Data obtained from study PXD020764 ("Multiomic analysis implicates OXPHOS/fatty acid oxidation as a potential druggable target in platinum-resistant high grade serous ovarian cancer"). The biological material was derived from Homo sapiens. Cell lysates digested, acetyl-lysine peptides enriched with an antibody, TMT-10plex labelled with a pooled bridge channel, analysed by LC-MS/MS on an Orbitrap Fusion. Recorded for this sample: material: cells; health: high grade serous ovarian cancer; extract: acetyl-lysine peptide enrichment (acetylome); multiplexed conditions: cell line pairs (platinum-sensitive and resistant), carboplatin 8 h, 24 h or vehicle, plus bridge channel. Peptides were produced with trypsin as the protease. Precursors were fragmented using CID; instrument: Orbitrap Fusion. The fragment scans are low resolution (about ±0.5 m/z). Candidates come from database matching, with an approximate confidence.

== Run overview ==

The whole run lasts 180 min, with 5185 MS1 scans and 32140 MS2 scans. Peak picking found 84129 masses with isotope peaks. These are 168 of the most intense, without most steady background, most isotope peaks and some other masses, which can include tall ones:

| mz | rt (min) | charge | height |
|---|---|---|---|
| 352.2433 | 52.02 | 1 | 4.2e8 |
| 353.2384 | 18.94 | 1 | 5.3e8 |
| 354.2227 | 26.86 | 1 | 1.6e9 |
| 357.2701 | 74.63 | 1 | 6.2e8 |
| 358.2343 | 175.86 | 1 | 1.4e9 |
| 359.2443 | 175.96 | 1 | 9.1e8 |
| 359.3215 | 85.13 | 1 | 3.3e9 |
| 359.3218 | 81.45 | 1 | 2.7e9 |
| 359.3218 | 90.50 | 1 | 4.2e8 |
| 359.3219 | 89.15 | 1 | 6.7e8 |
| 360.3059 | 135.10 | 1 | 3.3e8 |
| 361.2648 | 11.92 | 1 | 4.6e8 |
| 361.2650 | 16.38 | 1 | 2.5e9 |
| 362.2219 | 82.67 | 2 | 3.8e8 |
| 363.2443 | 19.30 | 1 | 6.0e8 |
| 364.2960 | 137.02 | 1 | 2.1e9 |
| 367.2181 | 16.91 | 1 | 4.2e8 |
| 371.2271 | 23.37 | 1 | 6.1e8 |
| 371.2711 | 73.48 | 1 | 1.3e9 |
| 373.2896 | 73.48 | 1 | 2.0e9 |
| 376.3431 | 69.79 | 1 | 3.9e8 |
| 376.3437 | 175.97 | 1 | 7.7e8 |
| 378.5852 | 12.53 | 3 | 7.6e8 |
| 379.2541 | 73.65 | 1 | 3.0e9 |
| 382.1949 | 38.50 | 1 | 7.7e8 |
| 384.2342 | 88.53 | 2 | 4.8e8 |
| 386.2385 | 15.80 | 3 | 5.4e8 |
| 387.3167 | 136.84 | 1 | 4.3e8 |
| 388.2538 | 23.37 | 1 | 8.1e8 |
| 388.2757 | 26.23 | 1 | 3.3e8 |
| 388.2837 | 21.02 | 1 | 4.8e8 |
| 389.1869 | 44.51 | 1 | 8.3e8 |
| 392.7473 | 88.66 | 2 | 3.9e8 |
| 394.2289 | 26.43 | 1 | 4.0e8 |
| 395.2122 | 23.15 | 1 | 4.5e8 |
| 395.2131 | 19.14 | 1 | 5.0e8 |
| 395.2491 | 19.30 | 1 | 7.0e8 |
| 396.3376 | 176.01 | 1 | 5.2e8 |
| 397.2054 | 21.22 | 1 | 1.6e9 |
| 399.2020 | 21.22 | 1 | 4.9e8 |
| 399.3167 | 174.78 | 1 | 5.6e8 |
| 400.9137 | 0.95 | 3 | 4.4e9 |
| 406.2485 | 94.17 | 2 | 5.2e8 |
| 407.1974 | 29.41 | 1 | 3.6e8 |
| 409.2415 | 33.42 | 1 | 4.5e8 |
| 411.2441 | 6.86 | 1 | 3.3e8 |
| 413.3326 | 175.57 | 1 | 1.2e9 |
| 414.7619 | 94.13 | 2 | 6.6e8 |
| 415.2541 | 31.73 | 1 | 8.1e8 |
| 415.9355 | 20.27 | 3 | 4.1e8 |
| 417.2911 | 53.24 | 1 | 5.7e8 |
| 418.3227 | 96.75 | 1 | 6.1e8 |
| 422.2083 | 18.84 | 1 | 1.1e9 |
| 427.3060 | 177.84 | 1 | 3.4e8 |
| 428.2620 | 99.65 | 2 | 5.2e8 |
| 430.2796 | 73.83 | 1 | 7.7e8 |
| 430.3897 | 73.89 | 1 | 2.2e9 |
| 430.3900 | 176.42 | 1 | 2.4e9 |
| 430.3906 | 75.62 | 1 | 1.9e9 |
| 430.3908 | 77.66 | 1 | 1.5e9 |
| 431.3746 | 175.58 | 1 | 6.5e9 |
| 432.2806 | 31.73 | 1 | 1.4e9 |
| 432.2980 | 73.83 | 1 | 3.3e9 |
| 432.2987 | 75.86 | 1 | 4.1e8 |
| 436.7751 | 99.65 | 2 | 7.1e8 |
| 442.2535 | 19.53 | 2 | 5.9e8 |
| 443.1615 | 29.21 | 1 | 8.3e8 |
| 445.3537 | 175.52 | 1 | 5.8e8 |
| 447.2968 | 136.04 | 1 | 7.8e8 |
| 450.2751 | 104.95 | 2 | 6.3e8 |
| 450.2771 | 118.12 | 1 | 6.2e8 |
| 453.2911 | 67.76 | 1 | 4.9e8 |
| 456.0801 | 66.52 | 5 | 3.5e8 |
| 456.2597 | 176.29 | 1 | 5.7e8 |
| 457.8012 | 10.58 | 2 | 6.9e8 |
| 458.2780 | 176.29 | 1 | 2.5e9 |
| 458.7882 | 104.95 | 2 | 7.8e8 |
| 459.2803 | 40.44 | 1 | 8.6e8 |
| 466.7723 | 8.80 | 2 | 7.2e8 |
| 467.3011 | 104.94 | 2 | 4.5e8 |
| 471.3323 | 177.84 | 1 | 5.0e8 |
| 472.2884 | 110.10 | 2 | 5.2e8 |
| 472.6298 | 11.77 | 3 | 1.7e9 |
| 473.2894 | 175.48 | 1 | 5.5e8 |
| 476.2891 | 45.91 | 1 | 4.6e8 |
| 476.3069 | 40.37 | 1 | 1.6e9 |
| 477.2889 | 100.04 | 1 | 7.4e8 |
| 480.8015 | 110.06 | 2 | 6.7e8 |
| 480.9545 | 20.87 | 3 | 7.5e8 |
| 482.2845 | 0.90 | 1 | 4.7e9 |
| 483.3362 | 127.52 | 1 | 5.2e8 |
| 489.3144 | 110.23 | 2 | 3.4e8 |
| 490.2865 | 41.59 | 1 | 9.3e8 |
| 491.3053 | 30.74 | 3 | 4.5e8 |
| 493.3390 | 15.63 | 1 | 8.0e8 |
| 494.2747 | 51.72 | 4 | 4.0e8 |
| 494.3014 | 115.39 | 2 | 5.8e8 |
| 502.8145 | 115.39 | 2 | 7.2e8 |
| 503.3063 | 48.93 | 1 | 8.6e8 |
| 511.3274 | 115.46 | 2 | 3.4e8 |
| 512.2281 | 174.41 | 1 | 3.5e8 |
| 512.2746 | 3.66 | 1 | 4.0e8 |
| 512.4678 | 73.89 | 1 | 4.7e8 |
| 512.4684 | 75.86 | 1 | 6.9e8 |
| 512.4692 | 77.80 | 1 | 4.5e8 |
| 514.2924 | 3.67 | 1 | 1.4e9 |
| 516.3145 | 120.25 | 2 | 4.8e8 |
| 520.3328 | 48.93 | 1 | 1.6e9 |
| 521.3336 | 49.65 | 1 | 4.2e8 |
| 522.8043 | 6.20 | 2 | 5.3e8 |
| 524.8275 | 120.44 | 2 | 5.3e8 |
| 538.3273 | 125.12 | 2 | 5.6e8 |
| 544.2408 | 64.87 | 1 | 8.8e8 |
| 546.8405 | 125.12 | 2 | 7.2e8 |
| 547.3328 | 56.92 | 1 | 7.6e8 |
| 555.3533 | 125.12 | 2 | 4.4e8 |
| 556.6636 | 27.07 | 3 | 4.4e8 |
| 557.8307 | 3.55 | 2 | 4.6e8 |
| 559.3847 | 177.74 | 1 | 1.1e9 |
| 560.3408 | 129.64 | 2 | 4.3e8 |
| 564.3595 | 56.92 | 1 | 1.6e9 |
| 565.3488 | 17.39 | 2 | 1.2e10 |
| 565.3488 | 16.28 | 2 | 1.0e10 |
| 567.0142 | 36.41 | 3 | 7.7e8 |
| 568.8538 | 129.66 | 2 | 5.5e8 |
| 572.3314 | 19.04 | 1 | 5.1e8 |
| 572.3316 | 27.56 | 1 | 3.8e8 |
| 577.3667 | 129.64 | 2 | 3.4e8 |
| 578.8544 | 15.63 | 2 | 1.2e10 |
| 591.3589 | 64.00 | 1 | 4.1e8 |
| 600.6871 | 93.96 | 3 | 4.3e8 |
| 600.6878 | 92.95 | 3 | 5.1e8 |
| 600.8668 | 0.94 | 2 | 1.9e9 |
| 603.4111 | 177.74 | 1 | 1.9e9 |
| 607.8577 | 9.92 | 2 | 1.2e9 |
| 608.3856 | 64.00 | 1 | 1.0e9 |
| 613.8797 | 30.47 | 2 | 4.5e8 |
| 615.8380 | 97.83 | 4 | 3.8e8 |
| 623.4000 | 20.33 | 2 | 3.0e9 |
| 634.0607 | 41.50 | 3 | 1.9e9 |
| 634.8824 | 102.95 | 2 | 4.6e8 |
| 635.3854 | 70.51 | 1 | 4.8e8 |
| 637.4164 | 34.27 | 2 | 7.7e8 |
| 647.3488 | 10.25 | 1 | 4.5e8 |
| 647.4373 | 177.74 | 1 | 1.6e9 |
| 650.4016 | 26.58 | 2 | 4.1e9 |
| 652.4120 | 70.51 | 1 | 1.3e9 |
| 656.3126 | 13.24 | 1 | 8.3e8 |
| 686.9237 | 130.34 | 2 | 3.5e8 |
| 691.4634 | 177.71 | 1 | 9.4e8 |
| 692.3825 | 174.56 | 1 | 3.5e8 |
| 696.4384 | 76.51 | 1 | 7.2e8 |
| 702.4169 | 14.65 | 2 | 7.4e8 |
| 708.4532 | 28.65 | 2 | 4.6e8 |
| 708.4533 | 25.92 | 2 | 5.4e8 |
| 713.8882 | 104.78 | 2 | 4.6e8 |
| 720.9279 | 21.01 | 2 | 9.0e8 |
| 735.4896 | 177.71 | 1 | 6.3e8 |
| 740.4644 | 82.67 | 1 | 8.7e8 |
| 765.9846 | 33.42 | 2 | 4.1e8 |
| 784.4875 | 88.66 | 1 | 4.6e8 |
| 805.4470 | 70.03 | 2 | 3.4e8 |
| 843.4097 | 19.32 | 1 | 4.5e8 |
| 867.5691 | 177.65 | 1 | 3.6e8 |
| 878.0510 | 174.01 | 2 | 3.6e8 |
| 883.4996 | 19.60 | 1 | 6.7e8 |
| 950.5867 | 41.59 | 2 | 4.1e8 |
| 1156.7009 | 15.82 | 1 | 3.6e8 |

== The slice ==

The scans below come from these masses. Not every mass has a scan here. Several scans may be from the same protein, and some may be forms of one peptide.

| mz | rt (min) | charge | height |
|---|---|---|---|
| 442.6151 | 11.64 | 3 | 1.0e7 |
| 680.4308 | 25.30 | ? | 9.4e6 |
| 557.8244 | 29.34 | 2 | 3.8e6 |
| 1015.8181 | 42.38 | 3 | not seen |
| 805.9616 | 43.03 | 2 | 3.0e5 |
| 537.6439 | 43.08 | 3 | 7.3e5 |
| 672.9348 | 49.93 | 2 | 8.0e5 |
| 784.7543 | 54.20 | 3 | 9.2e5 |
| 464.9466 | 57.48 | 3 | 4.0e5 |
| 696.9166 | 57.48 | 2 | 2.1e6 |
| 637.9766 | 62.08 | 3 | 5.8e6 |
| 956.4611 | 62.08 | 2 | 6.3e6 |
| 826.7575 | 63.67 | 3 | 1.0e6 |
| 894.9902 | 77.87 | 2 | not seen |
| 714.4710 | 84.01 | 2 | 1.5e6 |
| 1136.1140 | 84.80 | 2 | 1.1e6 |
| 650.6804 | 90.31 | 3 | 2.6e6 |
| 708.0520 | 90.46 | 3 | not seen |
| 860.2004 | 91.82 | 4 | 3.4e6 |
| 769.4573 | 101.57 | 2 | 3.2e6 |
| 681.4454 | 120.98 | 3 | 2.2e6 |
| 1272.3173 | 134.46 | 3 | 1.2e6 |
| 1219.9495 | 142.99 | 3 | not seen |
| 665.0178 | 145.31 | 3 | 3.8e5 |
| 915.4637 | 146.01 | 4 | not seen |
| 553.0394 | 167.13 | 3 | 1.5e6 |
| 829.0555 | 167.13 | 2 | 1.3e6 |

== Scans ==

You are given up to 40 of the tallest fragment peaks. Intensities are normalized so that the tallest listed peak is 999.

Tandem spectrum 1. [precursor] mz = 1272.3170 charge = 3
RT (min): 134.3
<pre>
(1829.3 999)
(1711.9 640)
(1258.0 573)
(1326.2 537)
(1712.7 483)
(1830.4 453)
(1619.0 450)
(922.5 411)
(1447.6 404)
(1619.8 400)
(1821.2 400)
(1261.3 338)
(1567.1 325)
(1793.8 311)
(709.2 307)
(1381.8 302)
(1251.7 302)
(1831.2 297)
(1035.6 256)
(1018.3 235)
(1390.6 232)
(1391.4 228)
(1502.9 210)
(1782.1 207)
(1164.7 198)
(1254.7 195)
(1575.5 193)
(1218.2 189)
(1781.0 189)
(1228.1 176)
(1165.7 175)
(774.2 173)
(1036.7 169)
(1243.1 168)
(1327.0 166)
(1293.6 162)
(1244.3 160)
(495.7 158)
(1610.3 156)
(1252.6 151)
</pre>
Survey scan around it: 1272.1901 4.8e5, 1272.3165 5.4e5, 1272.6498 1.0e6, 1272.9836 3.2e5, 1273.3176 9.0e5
First choice: [+229.1629]-YWSQQIEESTTVVTTQ[+0.9840]SAEVGAAETTLTELRR - 50%; alternatively [+229.1629]-YWSQQIEESTTVVTTQSAEVGAAETTLTELRR isolated at M+1 - 15%
A deamidated peptide is hard to tell from a heavier isotope of the unmodified one.
Source protein: Keratin, type I cytoskeletal 18 (KRT18, P05783) (or a close relative), if the peptide is right
Peak annotations (top candidate): y31²⁺ at 1711.9 | y25²⁺ at 1326.2 | y30²⁺ at 1619.0 | b5 at 922.5 | y27²⁺ at 1447.6 | b31²⁺ at 1821.2 | y13²⁺ at 709.2 | b6 at 1035.6 | y19²⁺ at 1018.3 | y26²⁺ at 1390.6 | b13 isotope at 1782.1 | b7 at 1164.7 | y29²⁺ at 1575.5 | y23²⁺ at 1218.2 | b13 at 1781.0 | b7 isotope at 1165.7 | b6 isotope at 1036.7 | b8 at 1293.6 | y8²⁺ at 495.7

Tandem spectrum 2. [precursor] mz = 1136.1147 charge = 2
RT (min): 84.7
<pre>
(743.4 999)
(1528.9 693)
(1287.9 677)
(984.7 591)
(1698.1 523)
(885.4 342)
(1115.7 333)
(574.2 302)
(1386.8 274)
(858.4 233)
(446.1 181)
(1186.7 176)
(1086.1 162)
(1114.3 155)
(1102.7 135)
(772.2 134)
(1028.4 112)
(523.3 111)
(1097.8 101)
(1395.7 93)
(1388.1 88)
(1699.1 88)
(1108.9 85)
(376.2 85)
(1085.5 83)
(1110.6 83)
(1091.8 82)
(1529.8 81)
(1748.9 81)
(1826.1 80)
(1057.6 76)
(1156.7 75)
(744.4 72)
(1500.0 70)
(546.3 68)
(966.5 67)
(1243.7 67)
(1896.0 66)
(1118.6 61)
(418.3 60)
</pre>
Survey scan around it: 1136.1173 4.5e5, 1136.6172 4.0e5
First choice: [+229.1629]-SEQPTLVTASK[+42.0106]DGYFK[+229.1629] - 99%
Source protein: WD repeat-containing protein 75 (WDR75, Q8IWA0)
Peak annotations: y4 at 743.4 | b12 at 1528.9 | y9 at 1287.9 | b7 at 984.7 | y13 at 1698.1 | b6 at 885.4 | y7 at 1115.7 | b3 at 574.2 | y10 at 1386.8 | y5 at 858.4 | b2 at 446.1 | y8 at 1186.7 | b5 at 772.2 | y6 at 1028.4 | y2 at 523.3 | b11-H2O at 1395.7 | y13 isotope at 1699.1 | y1 at 376.2 | b8 at 1085.5 | b12 isotope at 1529.8 | b14 at 1748.9 | y14 at 1826.1 | a8 at 1057.6 | b9 at 1156.7 | y11 at 1500.0 | a3 at 546.3 | b7-H2O at 966.5 | b10 at 1243.7 | b15 at 1896.0 | a2 at 418.3

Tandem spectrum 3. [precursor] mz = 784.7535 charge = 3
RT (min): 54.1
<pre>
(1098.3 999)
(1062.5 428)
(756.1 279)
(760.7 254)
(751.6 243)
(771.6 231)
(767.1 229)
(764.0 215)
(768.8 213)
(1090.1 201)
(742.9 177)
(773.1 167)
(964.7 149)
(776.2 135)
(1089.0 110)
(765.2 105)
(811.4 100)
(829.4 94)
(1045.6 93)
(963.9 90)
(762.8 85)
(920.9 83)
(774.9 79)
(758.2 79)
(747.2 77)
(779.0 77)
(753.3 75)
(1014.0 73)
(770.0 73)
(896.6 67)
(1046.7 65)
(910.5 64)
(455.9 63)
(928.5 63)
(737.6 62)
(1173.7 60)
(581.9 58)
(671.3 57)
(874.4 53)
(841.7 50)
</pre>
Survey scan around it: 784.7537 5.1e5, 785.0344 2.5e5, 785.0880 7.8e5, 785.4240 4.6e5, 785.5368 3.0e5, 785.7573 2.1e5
First choice: [+229.1629]-PVSSAASVYAGAGGSGSRISVSR - 90%
Source protein: Keratin, type I cytoskeletal 18 (KRT18, P05783) (or a close relative)
Peak annotations: y11 at 1062.5 | b7-H2O at 811.4 | b7 at 829.4 | y21²⁺ at 963.9 | y16²⁺ at 762.8 | y20²⁺ at 920.9 | b16²⁺ at 774.9 | p-H2O³⁺ at 779.0 | b18²⁺ at 896.6 | b8-H2O at 910.5 | b8 at 928.5 | b5 at 671.3 | y18²⁺ at 841.7

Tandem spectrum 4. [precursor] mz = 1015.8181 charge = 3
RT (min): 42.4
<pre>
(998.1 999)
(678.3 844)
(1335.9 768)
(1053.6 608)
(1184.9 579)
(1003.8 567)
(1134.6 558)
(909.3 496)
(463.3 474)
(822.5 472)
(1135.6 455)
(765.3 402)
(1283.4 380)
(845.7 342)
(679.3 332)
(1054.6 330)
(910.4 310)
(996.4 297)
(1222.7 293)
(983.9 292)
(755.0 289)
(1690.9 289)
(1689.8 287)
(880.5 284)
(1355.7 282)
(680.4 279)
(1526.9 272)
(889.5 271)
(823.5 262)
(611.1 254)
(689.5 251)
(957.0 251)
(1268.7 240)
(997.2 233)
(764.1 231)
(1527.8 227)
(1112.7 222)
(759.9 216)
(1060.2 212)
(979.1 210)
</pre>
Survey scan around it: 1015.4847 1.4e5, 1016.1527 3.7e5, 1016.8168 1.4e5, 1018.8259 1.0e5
First choice: [+229.1629]-SEGSSSSK[+42.0106]LSSSMYSSQGSSGSSQSK[+229.1629] isolated at M+1 - 99%
Source protein: Mediator of RNA polymerase II transcription subunit 1 (MED1, Q15648)
Peak annotations: y4 at 678.3 | y9 at 1053.6 | y21²⁺ at 1184.9 | b9 at 1134.6 | y7 at 909.3 | y2 at 463.3 | y6 at 822.5 | b9 isotope at 1135.6 | y5 at 765.3 | b14²⁺ at 845.7 | y4 isotope at 679.3 | y9 isotope at 1054.6 | y7 isotope at 910.4 | y8 or b17²⁺ at 996.4 | b13-H2O²⁺ at 755.0 | b14 isotope at 1690.9 | b14 at 1689.8 | y12 at 1355.7 | b13 at 1526.9 | y6 isotope at 823.5 | b10²⁺ at 611.1 | b12-H2O²⁺ at 689.5 | y11 at 1268.7 | b13²⁺ at 764.1 | b13 isotope at 1527.8 | y13²⁺ at 759.9

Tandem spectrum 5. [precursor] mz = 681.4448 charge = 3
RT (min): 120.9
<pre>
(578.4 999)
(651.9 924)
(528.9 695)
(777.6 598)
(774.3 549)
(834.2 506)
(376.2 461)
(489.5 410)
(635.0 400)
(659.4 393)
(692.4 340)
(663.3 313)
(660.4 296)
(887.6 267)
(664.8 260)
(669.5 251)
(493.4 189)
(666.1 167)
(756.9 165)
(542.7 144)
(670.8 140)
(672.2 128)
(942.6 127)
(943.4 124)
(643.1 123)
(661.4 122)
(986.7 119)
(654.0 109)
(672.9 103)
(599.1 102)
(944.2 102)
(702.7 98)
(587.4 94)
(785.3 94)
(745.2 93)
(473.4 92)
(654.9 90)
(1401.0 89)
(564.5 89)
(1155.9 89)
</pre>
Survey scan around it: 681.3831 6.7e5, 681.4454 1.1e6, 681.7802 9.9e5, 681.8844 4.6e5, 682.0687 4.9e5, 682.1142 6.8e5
First choice: [+229.1629]-K[+229.1629]PSLTAVIDK[+42.0106]LK[+229.1629] - 99%
Source protein: Mediator of RNA polymerase II transcription subunit 1 (MED1, Q15648)
Peak annotations: b7²⁺ at 578.4 | b6²⁺ at 528.9 | b10²⁺ at 777.6 | y4 at 774.3 | b11²⁺ at 834.2 | y1 at 376.2 | y2 at 489.5 | b8²⁺ at 635.0 | y3 at 659.4 | b9²⁺ at 692.4 | y5 at 887.6 | b5²⁺ at 493.4 | y6 at 986.7 | b1 at 587.4

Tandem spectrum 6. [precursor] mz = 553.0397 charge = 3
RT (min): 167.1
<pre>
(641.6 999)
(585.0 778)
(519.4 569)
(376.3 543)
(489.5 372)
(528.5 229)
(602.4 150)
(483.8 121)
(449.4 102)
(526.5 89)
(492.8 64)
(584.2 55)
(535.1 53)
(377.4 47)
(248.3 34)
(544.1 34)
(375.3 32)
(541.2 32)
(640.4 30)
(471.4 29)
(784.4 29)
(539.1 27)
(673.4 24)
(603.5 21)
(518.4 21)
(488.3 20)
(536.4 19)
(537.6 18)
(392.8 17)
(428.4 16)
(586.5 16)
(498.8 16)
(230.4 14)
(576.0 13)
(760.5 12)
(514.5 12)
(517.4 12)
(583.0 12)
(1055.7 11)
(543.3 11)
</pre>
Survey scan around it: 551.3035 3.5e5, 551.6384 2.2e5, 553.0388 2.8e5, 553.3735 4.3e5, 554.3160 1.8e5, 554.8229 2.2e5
First choice: [+229.1629]-ITVLQLSALLK[+229.1629] - 99%
Source protein: E3 ubiquitin-protein ligase UBR4 (UBR4, Q5T4S7)
Peak annotations: b10²⁺ at 641.6 | b9²⁺ at 585.0 | b8-H2O²⁺ at 519.4 | y1 at 376.3 | y2 at 489.5 | b8²⁺ at 528.5 | y3 at 602.4 | b7-H2O²⁺ at 483.8 | b6²⁺ at 449.4 | y1 isotope at 377.4 | y2-H2O at 471.4 | b5 at 784.4 | y4 at 673.4 | y3 isotope at 603.5 | y5 at 760.5 | b8 at 1055.7

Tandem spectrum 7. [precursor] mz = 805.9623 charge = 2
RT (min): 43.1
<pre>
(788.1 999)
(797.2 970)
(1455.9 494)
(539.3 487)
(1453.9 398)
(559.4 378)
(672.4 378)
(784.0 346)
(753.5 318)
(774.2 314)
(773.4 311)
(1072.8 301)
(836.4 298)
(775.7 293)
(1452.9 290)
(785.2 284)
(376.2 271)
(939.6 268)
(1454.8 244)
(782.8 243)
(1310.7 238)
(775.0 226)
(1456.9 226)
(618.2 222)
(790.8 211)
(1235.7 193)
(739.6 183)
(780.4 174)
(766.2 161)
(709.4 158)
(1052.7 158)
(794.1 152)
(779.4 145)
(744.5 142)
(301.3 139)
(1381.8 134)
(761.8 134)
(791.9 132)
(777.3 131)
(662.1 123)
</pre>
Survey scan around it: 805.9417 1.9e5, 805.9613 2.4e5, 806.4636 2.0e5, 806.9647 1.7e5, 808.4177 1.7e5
First choice: [+229.1629]-ASGNLETK[+42.0106]YK[+229.1629] - 99%
Source protein: Non-selective voltage-gated ion channel VDAC3 (VDAC3, Q9Y277)
Peak annotations: p-H2O²⁺ at 797.2 | y2 at 539.3 | b4 at 559.4 | b5 at 672.4 | b8 at 1072.8 | y1 at 376.2 | y5 at 939.6 | y9 at 1310.7 | b9 at 1235.7 | y3 at 709.4 | y6 at 1052.7 | b1 at 301.3

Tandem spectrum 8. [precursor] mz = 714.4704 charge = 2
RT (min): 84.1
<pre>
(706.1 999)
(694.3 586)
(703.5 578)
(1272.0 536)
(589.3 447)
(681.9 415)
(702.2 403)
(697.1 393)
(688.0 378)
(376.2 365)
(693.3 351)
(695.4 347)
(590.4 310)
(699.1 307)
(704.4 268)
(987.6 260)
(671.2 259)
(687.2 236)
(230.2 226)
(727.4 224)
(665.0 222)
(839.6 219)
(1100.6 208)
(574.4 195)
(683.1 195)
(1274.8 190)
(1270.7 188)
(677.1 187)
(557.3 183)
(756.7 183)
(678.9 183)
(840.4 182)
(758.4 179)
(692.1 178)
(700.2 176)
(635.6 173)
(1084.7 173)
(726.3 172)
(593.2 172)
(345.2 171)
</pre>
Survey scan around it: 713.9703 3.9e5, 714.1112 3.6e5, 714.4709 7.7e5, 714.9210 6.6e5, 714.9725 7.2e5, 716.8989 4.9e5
First choice: [+229.1629]-VLNK[+42.0106]LGGVK[+229.1629] - 50%
Source protein: Copper transport protein ATOX1 (ATOX1, O00244), if the peptide is right
Peak annotations: y4 at 589.3 | y5 at 702.2 | y1 at 376.2 | b5 at 839.6 | b4 at 726.3

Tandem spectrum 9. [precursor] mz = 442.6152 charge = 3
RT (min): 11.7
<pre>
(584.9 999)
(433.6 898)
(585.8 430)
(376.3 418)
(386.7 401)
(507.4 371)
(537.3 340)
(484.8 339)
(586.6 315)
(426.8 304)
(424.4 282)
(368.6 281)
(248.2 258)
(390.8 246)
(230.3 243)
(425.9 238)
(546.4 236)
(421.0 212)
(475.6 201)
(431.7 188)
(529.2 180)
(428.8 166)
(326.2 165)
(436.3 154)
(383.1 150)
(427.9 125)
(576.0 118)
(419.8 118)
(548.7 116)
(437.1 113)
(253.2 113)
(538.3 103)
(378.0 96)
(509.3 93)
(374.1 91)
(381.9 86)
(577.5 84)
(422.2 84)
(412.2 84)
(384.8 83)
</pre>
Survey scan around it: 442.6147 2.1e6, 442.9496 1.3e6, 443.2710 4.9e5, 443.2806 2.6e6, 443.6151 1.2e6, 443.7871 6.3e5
First choice: [+229.1629]-RPAPEK[+42.0106]K[+229.1629] - 99%
Source protein: Death-inducer obliterator 1 (DIDO1, Q9BTC0)
Peak annotations: y1 at 376.3 | y4²⁺ at 386.7 | b5²⁺ at 390.8 | y2 at 546.4 | b4²⁺ at 326.2

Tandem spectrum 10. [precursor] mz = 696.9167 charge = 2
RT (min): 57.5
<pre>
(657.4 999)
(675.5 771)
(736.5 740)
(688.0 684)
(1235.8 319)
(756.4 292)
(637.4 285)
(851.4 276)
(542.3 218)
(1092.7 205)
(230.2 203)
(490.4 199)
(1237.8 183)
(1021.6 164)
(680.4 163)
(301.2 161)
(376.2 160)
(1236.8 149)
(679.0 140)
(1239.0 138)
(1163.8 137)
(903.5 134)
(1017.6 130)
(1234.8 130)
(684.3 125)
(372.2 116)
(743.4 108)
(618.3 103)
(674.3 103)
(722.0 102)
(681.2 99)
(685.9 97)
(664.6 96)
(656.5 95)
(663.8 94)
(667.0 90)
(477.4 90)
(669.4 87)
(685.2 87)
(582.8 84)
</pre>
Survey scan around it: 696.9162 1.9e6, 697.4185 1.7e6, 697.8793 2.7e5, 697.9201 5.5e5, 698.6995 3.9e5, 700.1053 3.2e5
First choice: [+229.1629]-AAK[+42.0106]DVFNK[+229.1629] - 99%
Source protein: Non-selective voltage-gated ion channel VDAC3 (VDAC3, Q9Y277)
Peak annotations: b4 at 657.4 | y4 at 736.5 | p-H2O²⁺ at 688.0 | b5 at 756.4 | y3 at 637.4 | y5 at 851.4 | b3 at 542.3 | y7 at 1092.7 | y2 at 490.4 | y6 at 1021.6 | b1 at 301.2 | y1 at 376.2 | b6 at 903.5 | b7 at 1017.6 | b2 at 372.2

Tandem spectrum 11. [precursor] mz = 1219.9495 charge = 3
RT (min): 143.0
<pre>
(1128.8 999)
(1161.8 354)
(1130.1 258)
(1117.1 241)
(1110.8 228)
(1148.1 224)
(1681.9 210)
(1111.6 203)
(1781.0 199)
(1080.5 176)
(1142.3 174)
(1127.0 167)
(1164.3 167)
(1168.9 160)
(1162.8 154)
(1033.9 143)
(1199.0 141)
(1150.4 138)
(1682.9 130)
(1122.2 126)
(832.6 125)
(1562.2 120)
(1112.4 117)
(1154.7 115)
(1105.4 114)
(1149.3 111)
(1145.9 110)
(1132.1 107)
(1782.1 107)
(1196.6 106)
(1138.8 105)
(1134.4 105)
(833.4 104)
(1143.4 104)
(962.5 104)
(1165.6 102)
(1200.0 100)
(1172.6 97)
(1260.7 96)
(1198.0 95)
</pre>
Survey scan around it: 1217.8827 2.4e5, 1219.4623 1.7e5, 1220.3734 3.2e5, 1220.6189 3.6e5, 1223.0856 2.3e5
First choice: [+229.1629]-YWSQQIEESTTVVTTQSAEVGAAETTLTELR - 90%
Source protein: Keratin, type I cytoskeletal 18 (KRT18, P05783) (or a close relative)
Peak annotations: y11 at 1161.8 | b12 at 1681.9 | b13 at 1781.0 | y11 isotope at 1162.8 | b12 isotope at 1682.9 | b13 isotope at 1782.1 | y8 at 962.5 | y12 at 1260.7

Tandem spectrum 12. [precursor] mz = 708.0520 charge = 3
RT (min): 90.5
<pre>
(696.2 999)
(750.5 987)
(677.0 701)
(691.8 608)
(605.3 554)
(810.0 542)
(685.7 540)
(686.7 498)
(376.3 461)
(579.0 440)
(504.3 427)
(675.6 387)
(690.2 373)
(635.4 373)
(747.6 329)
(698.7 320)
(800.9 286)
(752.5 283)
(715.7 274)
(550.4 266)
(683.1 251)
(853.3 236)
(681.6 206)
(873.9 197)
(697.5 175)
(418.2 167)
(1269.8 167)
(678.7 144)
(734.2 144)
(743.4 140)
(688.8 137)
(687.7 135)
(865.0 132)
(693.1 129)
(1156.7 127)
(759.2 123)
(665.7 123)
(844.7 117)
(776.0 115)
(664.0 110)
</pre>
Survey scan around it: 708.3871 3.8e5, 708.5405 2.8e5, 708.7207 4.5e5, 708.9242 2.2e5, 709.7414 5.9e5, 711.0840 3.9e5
First choice: [+229.1629]-YK[+42.0106]VC[+57.0215]NYGLTFTQK[+229.1629] - 99%
Source protein: Non-selective voltage-gated ion channel VDAC3 (VDAC3, Q9Y277)
Peak annotations: b10-H2O²⁺ at 750.5 | b9-H2O²⁺ at 677.0 | y3 at 605.3 | b11²⁺ at 810.0 | b9²⁺ at 685.7 | y1 at 376.3 | b7²⁺ at 579.0 | y2 at 504.3 | b8²⁺ at 635.4 | b11-H2O²⁺ at 800.9 | y4 at 752.5 | b6²⁺ at 550.4 | b12²⁺ at 873.9 | b8 at 1269.8 | b12-H2O²⁺ at 865.0 | b7 at 1156.7 | b10²⁺ at 759.2

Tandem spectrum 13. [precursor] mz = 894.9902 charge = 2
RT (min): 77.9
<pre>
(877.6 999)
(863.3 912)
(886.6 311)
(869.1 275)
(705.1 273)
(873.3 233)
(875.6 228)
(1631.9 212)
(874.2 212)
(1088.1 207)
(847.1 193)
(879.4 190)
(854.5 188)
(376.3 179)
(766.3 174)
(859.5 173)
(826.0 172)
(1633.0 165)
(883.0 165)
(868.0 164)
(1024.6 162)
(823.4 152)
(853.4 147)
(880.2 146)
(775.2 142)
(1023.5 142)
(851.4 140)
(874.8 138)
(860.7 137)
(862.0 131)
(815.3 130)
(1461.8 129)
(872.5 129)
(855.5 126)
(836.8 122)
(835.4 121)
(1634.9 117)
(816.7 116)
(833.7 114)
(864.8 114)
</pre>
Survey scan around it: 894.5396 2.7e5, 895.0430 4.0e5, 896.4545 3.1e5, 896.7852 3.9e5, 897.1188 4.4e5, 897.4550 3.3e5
First choice: [+229.1629]-VC[+57.0215]NYGLTFTQK[+229.1629] - 90%
Source protein: Non-selective voltage-gated ion channel VDAC3 (VDAC3, Q9Y277)
Peak annotations: y1 at 376.3 | b4 at 766.3 | b5 at 823.4 | y5 at 853.4 | y7 at 1023.5 | y5-H2O at 835.4

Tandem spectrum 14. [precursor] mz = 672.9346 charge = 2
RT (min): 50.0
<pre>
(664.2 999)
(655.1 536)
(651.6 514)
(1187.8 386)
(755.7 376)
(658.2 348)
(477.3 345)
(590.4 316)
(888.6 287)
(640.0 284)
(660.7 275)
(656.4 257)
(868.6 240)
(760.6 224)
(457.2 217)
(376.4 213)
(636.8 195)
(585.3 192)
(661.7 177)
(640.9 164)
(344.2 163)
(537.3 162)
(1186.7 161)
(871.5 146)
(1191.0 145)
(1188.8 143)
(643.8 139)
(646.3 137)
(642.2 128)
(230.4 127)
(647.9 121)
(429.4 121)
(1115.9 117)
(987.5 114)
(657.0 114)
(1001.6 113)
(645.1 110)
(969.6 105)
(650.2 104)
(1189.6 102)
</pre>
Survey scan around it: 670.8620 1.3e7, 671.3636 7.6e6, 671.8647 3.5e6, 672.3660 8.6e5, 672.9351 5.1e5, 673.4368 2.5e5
First choice: [+229.1629]-NIQK[+42.0106]ITK[+229.1629] - 85%; alternatively [+229.1629]-NLQK[+42.0106]ITK[+229.1629] - 10%
The I/L forms fit the peaks equally well.
Source protein: ATP synthase F(1) complex subunit gamma, mitochondrial (ATP5F1C, P36542) (or a close relative)
Peak annotations (top candidate): p-H2O²⁺ at 664.2 | b4 at 755.7 | y2 at 477.3 | y3 at 590.4 | y5 at 888.6 | b5 at 868.6 | y4 at 760.6 | b2 at 457.2 | y1 at 376.4 | b3 at 585.3 | b1 at 344.2 | y5-NH3 at 871.5 | a2 at 429.4 | y6 at 1001.6 | b6 at 969.6

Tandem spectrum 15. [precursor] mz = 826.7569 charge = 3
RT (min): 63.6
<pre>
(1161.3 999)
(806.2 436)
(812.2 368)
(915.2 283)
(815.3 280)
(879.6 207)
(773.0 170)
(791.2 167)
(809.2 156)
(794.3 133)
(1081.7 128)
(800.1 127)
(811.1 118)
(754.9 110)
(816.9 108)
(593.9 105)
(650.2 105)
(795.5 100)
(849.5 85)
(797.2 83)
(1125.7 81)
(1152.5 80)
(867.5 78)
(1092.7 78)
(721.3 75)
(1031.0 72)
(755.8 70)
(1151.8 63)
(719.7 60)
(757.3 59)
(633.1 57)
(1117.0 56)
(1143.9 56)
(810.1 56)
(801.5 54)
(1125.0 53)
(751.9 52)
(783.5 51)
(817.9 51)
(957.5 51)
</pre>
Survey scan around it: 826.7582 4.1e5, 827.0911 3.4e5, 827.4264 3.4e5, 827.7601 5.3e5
First choice: [+229.1629]-STFSTNYRSLGSVQAPSYGAR - 99%
Source protein: Keratin, type I cytoskeletal 18 (KRT18, P05783) (or a close relative)
Peak annotations: y15²⁺ at 806.2 | b15²⁺ at 915.2 | b13²⁺ at 815.3 | b14²⁺ at 879.6 | y20²⁺ at 1081.7 | b8²⁺ at 593.9 | y6 at 650.2 | y8 at 849.5 | b20²⁺ at 1152.5 | b6 at 867.5 | y11 at 1092.7 | y7 at 721.3 | y19²⁺ at 1031.0 | b19²⁺ at 1117.0 | y18²⁺ at 957.5

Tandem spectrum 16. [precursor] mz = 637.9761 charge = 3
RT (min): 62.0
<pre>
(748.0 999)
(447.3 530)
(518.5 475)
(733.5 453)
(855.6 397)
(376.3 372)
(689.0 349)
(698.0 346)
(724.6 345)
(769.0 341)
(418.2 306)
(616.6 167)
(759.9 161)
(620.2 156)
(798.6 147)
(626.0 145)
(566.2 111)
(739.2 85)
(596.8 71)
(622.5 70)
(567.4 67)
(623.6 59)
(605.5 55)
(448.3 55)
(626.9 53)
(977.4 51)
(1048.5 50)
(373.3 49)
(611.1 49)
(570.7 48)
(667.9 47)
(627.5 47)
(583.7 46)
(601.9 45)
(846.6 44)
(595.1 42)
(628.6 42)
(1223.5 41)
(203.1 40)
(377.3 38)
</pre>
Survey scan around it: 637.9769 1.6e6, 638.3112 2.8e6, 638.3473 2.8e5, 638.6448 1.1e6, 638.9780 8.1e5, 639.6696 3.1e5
First choice: [+42.0106]-C[+57.0215]NTPTYC[+57.0215]DLGK[+42.0106]AAK[+229.1629] - 99%
Source protein: Non-selective voltage-gated ion channel VDAC3 (VDAC3, Q9Y277)
Peak annotations: y11²⁺ at 748.0 | y2 at 447.3 | y3 at 518.5 | b12²⁺ at 733.5 | y13²⁺ at 855.6 | y1 at 376.3 | b11-H2O²⁺ at 689.0 | b11²⁺ at 698.0 | b12-H2O²⁺ at 724.6 | b13²⁺ at 769.0 | b3 at 418.2 | b13-H2O²⁺ at 759.9 | y12²⁺ at 798.6 | y11-H2O²⁺ at 739.2 | y2 isotope at 448.3 | y13-H2O²⁺ at 846.6 | b1 at 203.1 | y1 isotope at 377.3

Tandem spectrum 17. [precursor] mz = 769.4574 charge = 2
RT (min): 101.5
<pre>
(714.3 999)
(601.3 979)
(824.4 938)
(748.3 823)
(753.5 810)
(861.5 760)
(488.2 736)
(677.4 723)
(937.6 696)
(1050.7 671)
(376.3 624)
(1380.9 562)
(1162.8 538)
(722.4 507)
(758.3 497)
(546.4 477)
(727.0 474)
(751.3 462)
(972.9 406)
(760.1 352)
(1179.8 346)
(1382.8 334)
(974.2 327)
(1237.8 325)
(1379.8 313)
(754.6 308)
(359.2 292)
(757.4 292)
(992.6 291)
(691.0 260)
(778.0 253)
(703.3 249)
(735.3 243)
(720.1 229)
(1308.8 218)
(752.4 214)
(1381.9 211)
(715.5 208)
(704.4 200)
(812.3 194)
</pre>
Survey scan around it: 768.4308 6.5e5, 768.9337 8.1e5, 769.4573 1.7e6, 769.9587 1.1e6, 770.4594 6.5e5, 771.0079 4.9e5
First choice: [+229.1629]-EELLFMK[+42.0106]K[+229.1629] - 99%
Source protein: Keratin, type I cytoskeletal 18 (KRT18, P05783) (or a close relative)
Peak annotations: b4 at 714.3 | b3 at 601.3 | y4 at 824.4 | b5 at 861.5 | b2 at 488.2 | y3 at 677.4 | y5 at 937.6 | y6 at 1050.7 | y1 at 376.3 | y2 at 546.4 | p-H2O²⁺ at 760.1 | y7 at 1179.8 | b1 at 359.2 | b6 at 992.6 | b4 isotope at 715.5

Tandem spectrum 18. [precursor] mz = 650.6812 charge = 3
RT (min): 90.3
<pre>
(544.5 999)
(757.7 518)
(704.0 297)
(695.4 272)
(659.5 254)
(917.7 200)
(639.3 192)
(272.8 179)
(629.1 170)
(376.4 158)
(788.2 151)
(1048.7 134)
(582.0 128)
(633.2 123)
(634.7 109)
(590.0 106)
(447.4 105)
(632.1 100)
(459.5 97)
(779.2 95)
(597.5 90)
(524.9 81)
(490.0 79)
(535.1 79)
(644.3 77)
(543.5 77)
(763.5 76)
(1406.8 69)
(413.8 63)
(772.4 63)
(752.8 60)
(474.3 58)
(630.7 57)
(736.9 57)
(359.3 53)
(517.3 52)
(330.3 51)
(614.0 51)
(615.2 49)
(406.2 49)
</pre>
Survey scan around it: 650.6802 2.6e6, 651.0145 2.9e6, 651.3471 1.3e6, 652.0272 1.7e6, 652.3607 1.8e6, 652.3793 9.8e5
First choice: [+229.1629]-LMK[+42.0106]IC[+57.0215]MNEDPAK[+229.1629] - 99%
Source protein: Scaffold protein ILK (ILK, Q13418)
Peak annotations: y3 at 544.5 | b4 at 757.7 | b9²⁺ at 704.0 | y4 at 659.5 | b5 at 917.7 | y3²⁺ at 272.8 | y1 at 376.4 | b11²⁺ at 788.2 | b6 at 1048.7 | b7²⁺ at 582.0 | y2 at 447.4 | b5²⁺ at 459.5 | b11-H2O²⁺ at 779.2 | y8²⁺ at 597.5 | b6²⁺ at 524.9 | b9 at 1406.8 | b10²⁺ at 752.8 | b2 at 474.3 | y1-NH3 at 359.3 | y7²⁺ at 517.3 | y4²⁺ at 330.3

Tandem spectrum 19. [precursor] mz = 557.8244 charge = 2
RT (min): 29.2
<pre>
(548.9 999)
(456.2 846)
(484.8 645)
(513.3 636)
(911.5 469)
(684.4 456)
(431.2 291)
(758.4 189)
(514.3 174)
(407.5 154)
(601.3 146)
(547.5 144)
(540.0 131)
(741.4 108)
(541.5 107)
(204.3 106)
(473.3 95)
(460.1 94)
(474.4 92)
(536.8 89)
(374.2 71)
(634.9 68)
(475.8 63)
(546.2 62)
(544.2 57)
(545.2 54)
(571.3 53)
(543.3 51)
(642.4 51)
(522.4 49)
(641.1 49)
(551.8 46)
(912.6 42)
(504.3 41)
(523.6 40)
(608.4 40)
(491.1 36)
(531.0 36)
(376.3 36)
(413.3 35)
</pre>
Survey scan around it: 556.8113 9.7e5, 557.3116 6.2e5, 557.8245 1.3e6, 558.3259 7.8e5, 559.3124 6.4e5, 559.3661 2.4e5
First choice: [+229.1629]-GGSPEIK[+42.0106]R - 60%
Source protein: Microtubule-associated serine/threonine-protein kinase 1 (MAST1, Q9Y2H9), if the peptide is right
Peak annotations: p-H2O²⁺ at 548.9 | y5 at 684.4 | b3 at 431.2 | b3-H2O at 413.3

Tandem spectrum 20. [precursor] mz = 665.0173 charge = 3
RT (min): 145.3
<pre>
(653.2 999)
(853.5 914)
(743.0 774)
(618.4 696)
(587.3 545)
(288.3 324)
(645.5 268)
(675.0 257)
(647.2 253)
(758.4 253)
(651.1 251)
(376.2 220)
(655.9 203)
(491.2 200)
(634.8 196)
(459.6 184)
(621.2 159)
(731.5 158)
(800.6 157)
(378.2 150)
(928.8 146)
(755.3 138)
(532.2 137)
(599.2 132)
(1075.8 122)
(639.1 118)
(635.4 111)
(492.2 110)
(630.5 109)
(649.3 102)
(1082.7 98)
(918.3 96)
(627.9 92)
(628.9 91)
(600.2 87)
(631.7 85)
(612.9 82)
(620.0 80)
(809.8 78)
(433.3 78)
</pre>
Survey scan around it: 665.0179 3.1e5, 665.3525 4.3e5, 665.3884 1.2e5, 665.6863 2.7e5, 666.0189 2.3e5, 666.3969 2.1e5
First choice: [+229.1629]-DWSHYFK[+42.0106]IIEDLR - 99%
Source protein: Keratin, type I cytoskeletal 18 (KRT18, P05783) (or a close relative)
Peak annotations: b11²⁺ at 853.5 | b3 or b7²⁺ at 618.4 | y2 at 288.3 | y5 at 645.5 | b8²⁺ at 675.0 | y6 at 758.4 | y10³⁺ or b5²⁺ at 459.6 | b9²⁺ at 731.5 | b4²⁺ at 378.2 | y7 at 928.8 | b4 at 755.3 | y4 at 532.2 | y8 at 1075.8 | b5 at 918.3 | y9²⁺ at 620.0

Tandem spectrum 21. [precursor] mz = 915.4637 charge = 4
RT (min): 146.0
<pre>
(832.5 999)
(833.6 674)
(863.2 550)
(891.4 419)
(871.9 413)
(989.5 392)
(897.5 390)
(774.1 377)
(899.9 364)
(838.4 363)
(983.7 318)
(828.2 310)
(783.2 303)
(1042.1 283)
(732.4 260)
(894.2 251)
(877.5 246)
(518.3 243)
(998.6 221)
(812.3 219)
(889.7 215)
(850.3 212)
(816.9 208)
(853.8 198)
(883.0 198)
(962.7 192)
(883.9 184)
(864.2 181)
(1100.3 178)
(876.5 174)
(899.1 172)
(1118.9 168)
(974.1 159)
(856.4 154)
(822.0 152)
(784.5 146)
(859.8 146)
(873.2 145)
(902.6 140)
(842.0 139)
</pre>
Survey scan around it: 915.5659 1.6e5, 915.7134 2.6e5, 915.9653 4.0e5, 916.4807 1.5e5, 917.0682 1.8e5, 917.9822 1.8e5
First choice: [+229.1629]-YWSQQIEESTTVVTTQSAEVGAAETTLTELR isolated at M+1 - 45%; alternatively [+229.1629]-YWSQ[+0.9840]QIEESTTVVTTQSAEVGAAETTLTELR - 5%; alternatively [+229.1629]-YWSQQ[+0.9840]IEESTTVVTTQSAEVGAAETTLTELR - 5%
Source protein: Keratin, type I cytoskeletal 18 (KRT18, P05783) (or a close relative), if the peptide is right
Peak annotations (top candidate): y19²⁺ at 989.5 | y16²⁺ at 838.4 | y6 at 732.4 | y4 at 518.3 | y8 at 962.7

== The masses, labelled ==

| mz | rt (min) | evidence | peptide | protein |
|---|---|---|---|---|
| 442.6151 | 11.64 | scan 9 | [+229.1629]-RPAPEK[+42.0106]K[+229.1629] | DIDO1 |
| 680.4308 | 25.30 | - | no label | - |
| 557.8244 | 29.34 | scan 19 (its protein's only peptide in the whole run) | [+229.1629]-GGSPEIK[+42.0106]R (uncertain) | MAST1, if the peptide is right (rests on one peptide) |
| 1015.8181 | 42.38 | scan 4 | [+229.1629]-SEGSSSSK[+42.0106]LSSSMYSSQGSSGSSQSK[+229.1629] isolated at M+1 | MED1 |
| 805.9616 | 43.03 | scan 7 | [+229.1629]-ASGNLETK[+42.0106]YK[+229.1629] | VDAC3 |
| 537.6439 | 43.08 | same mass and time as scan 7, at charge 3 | [+229.1629]-ASGNLETK[+42.0106]YK[+229.1629] | VDAC3 |
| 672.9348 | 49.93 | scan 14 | [+229.1629]-NIQK[+42.0106]ITK[+229.1629] | ATP5F1C (or a close relative) |
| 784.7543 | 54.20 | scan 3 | [+229.1629]-PVSSAASVYAGAGGSGSRISVSR | KRT18 (or a close relative) |
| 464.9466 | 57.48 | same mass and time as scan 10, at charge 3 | [+229.1629]-AAK[+42.0106]DVFNK[+229.1629] | VDAC3 |
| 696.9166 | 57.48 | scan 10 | [+229.1629]-AAK[+42.0106]DVFNK[+229.1629] | VDAC3 |
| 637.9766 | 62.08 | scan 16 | [+42.0106]-C[+57.0215]NTPTYC[+57.0215]DLGK[+42.0106]AAK[+229.1629] | VDAC3 |
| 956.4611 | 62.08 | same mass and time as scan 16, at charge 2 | [+42.0106]-C[+57.0215]NTPTYC[+57.0215]DLGK[+42.0106]AAK[+229.1629] | VDAC3 |
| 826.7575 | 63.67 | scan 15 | [+229.1629]-STFSTNYRSLGSVQAPSYGAR | KRT18 (or a close relative) |
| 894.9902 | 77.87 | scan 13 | [+229.1629]-VC[+57.0215]NYGLTFTQK[+229.1629] | VDAC3 |
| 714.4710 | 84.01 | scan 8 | [+229.1629]-VLNK[+42.0106]LGGVK[+229.1629] (uncertain) | ATOX1, if the peptide is right |
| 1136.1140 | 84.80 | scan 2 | [+229.1629]-SEQPTLVTASK[+42.0106]DGYFK[+229.1629] | WDR75 |
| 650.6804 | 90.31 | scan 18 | [+229.1629]-LMK[+42.0106]IC[+57.0215]MNEDPAK[+229.1629] | ILK |
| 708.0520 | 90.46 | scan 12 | [+229.1629]-YK[+42.0106]VC[+57.0215]NYGLTFTQK[+229.1629] | VDAC3 |
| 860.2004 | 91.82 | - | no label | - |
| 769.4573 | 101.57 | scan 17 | [+229.1629]-EELLFMK[+42.0106]K[+229.1629] | KRT18 (or a close relative) |
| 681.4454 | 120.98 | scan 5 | [+229.1629]-K[+229.1629]PSLTAVIDK[+42.0106]LK[+229.1629] | MED1 |
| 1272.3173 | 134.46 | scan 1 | [+229.1629]-YWSQQIEESTTVVTTQ[+0.9840]SAEVGAAETTLTELRR (only a guess) | KRT18 (or a close relative), if the peptide is right |
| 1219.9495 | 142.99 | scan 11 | [+229.1629]-YWSQQIEESTTVVTTQSAEVGAAETTLTELR | KRT18 (or a close relative) |
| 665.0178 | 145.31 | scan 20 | [+229.1629]-DWSHYFK[+42.0106]IIEDLR | KRT18 (or a close relative) |
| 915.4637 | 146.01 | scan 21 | [+229.1629]-YWSQQIEESTTVVTTQSAEVGAAETTLTELR isolated at M+1 (only a guess) | KRT18 (or a close relative), if the peptide is right |
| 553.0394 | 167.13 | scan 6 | [+229.1629]-ITVLQLSALLK[+229.1629] | UBR4 |
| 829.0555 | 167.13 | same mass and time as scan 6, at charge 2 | [+229.1629]-ITVLQLSALLK[+229.1629] | UBR4 |

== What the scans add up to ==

- Scans 3, 11, 15, 17 and 20: 5 peptides of Keratin, type I cytoskeletal 18 (KRT18, P05783). These scans cover residues 7-50, 125-137, 208-215 and 270-300 of its 430 residues. Scans 1 and 21 may belong here too.
- Scans 4 and 5: 2 peptides of Mediator of RNA polymerase II transcription subunit 1 (MED1, Q15648). These scans cover residues 1119-1144 and 1300-1311 of its 1581 residues.
- Scans 7, 10, 12, 13 and 16: 5 peptides of Non-selective voltage-gated ion channel VDAC3 (VDAC3, Q9Y277). These scans cover residues 2-20 and 54-74 of its 283 residues.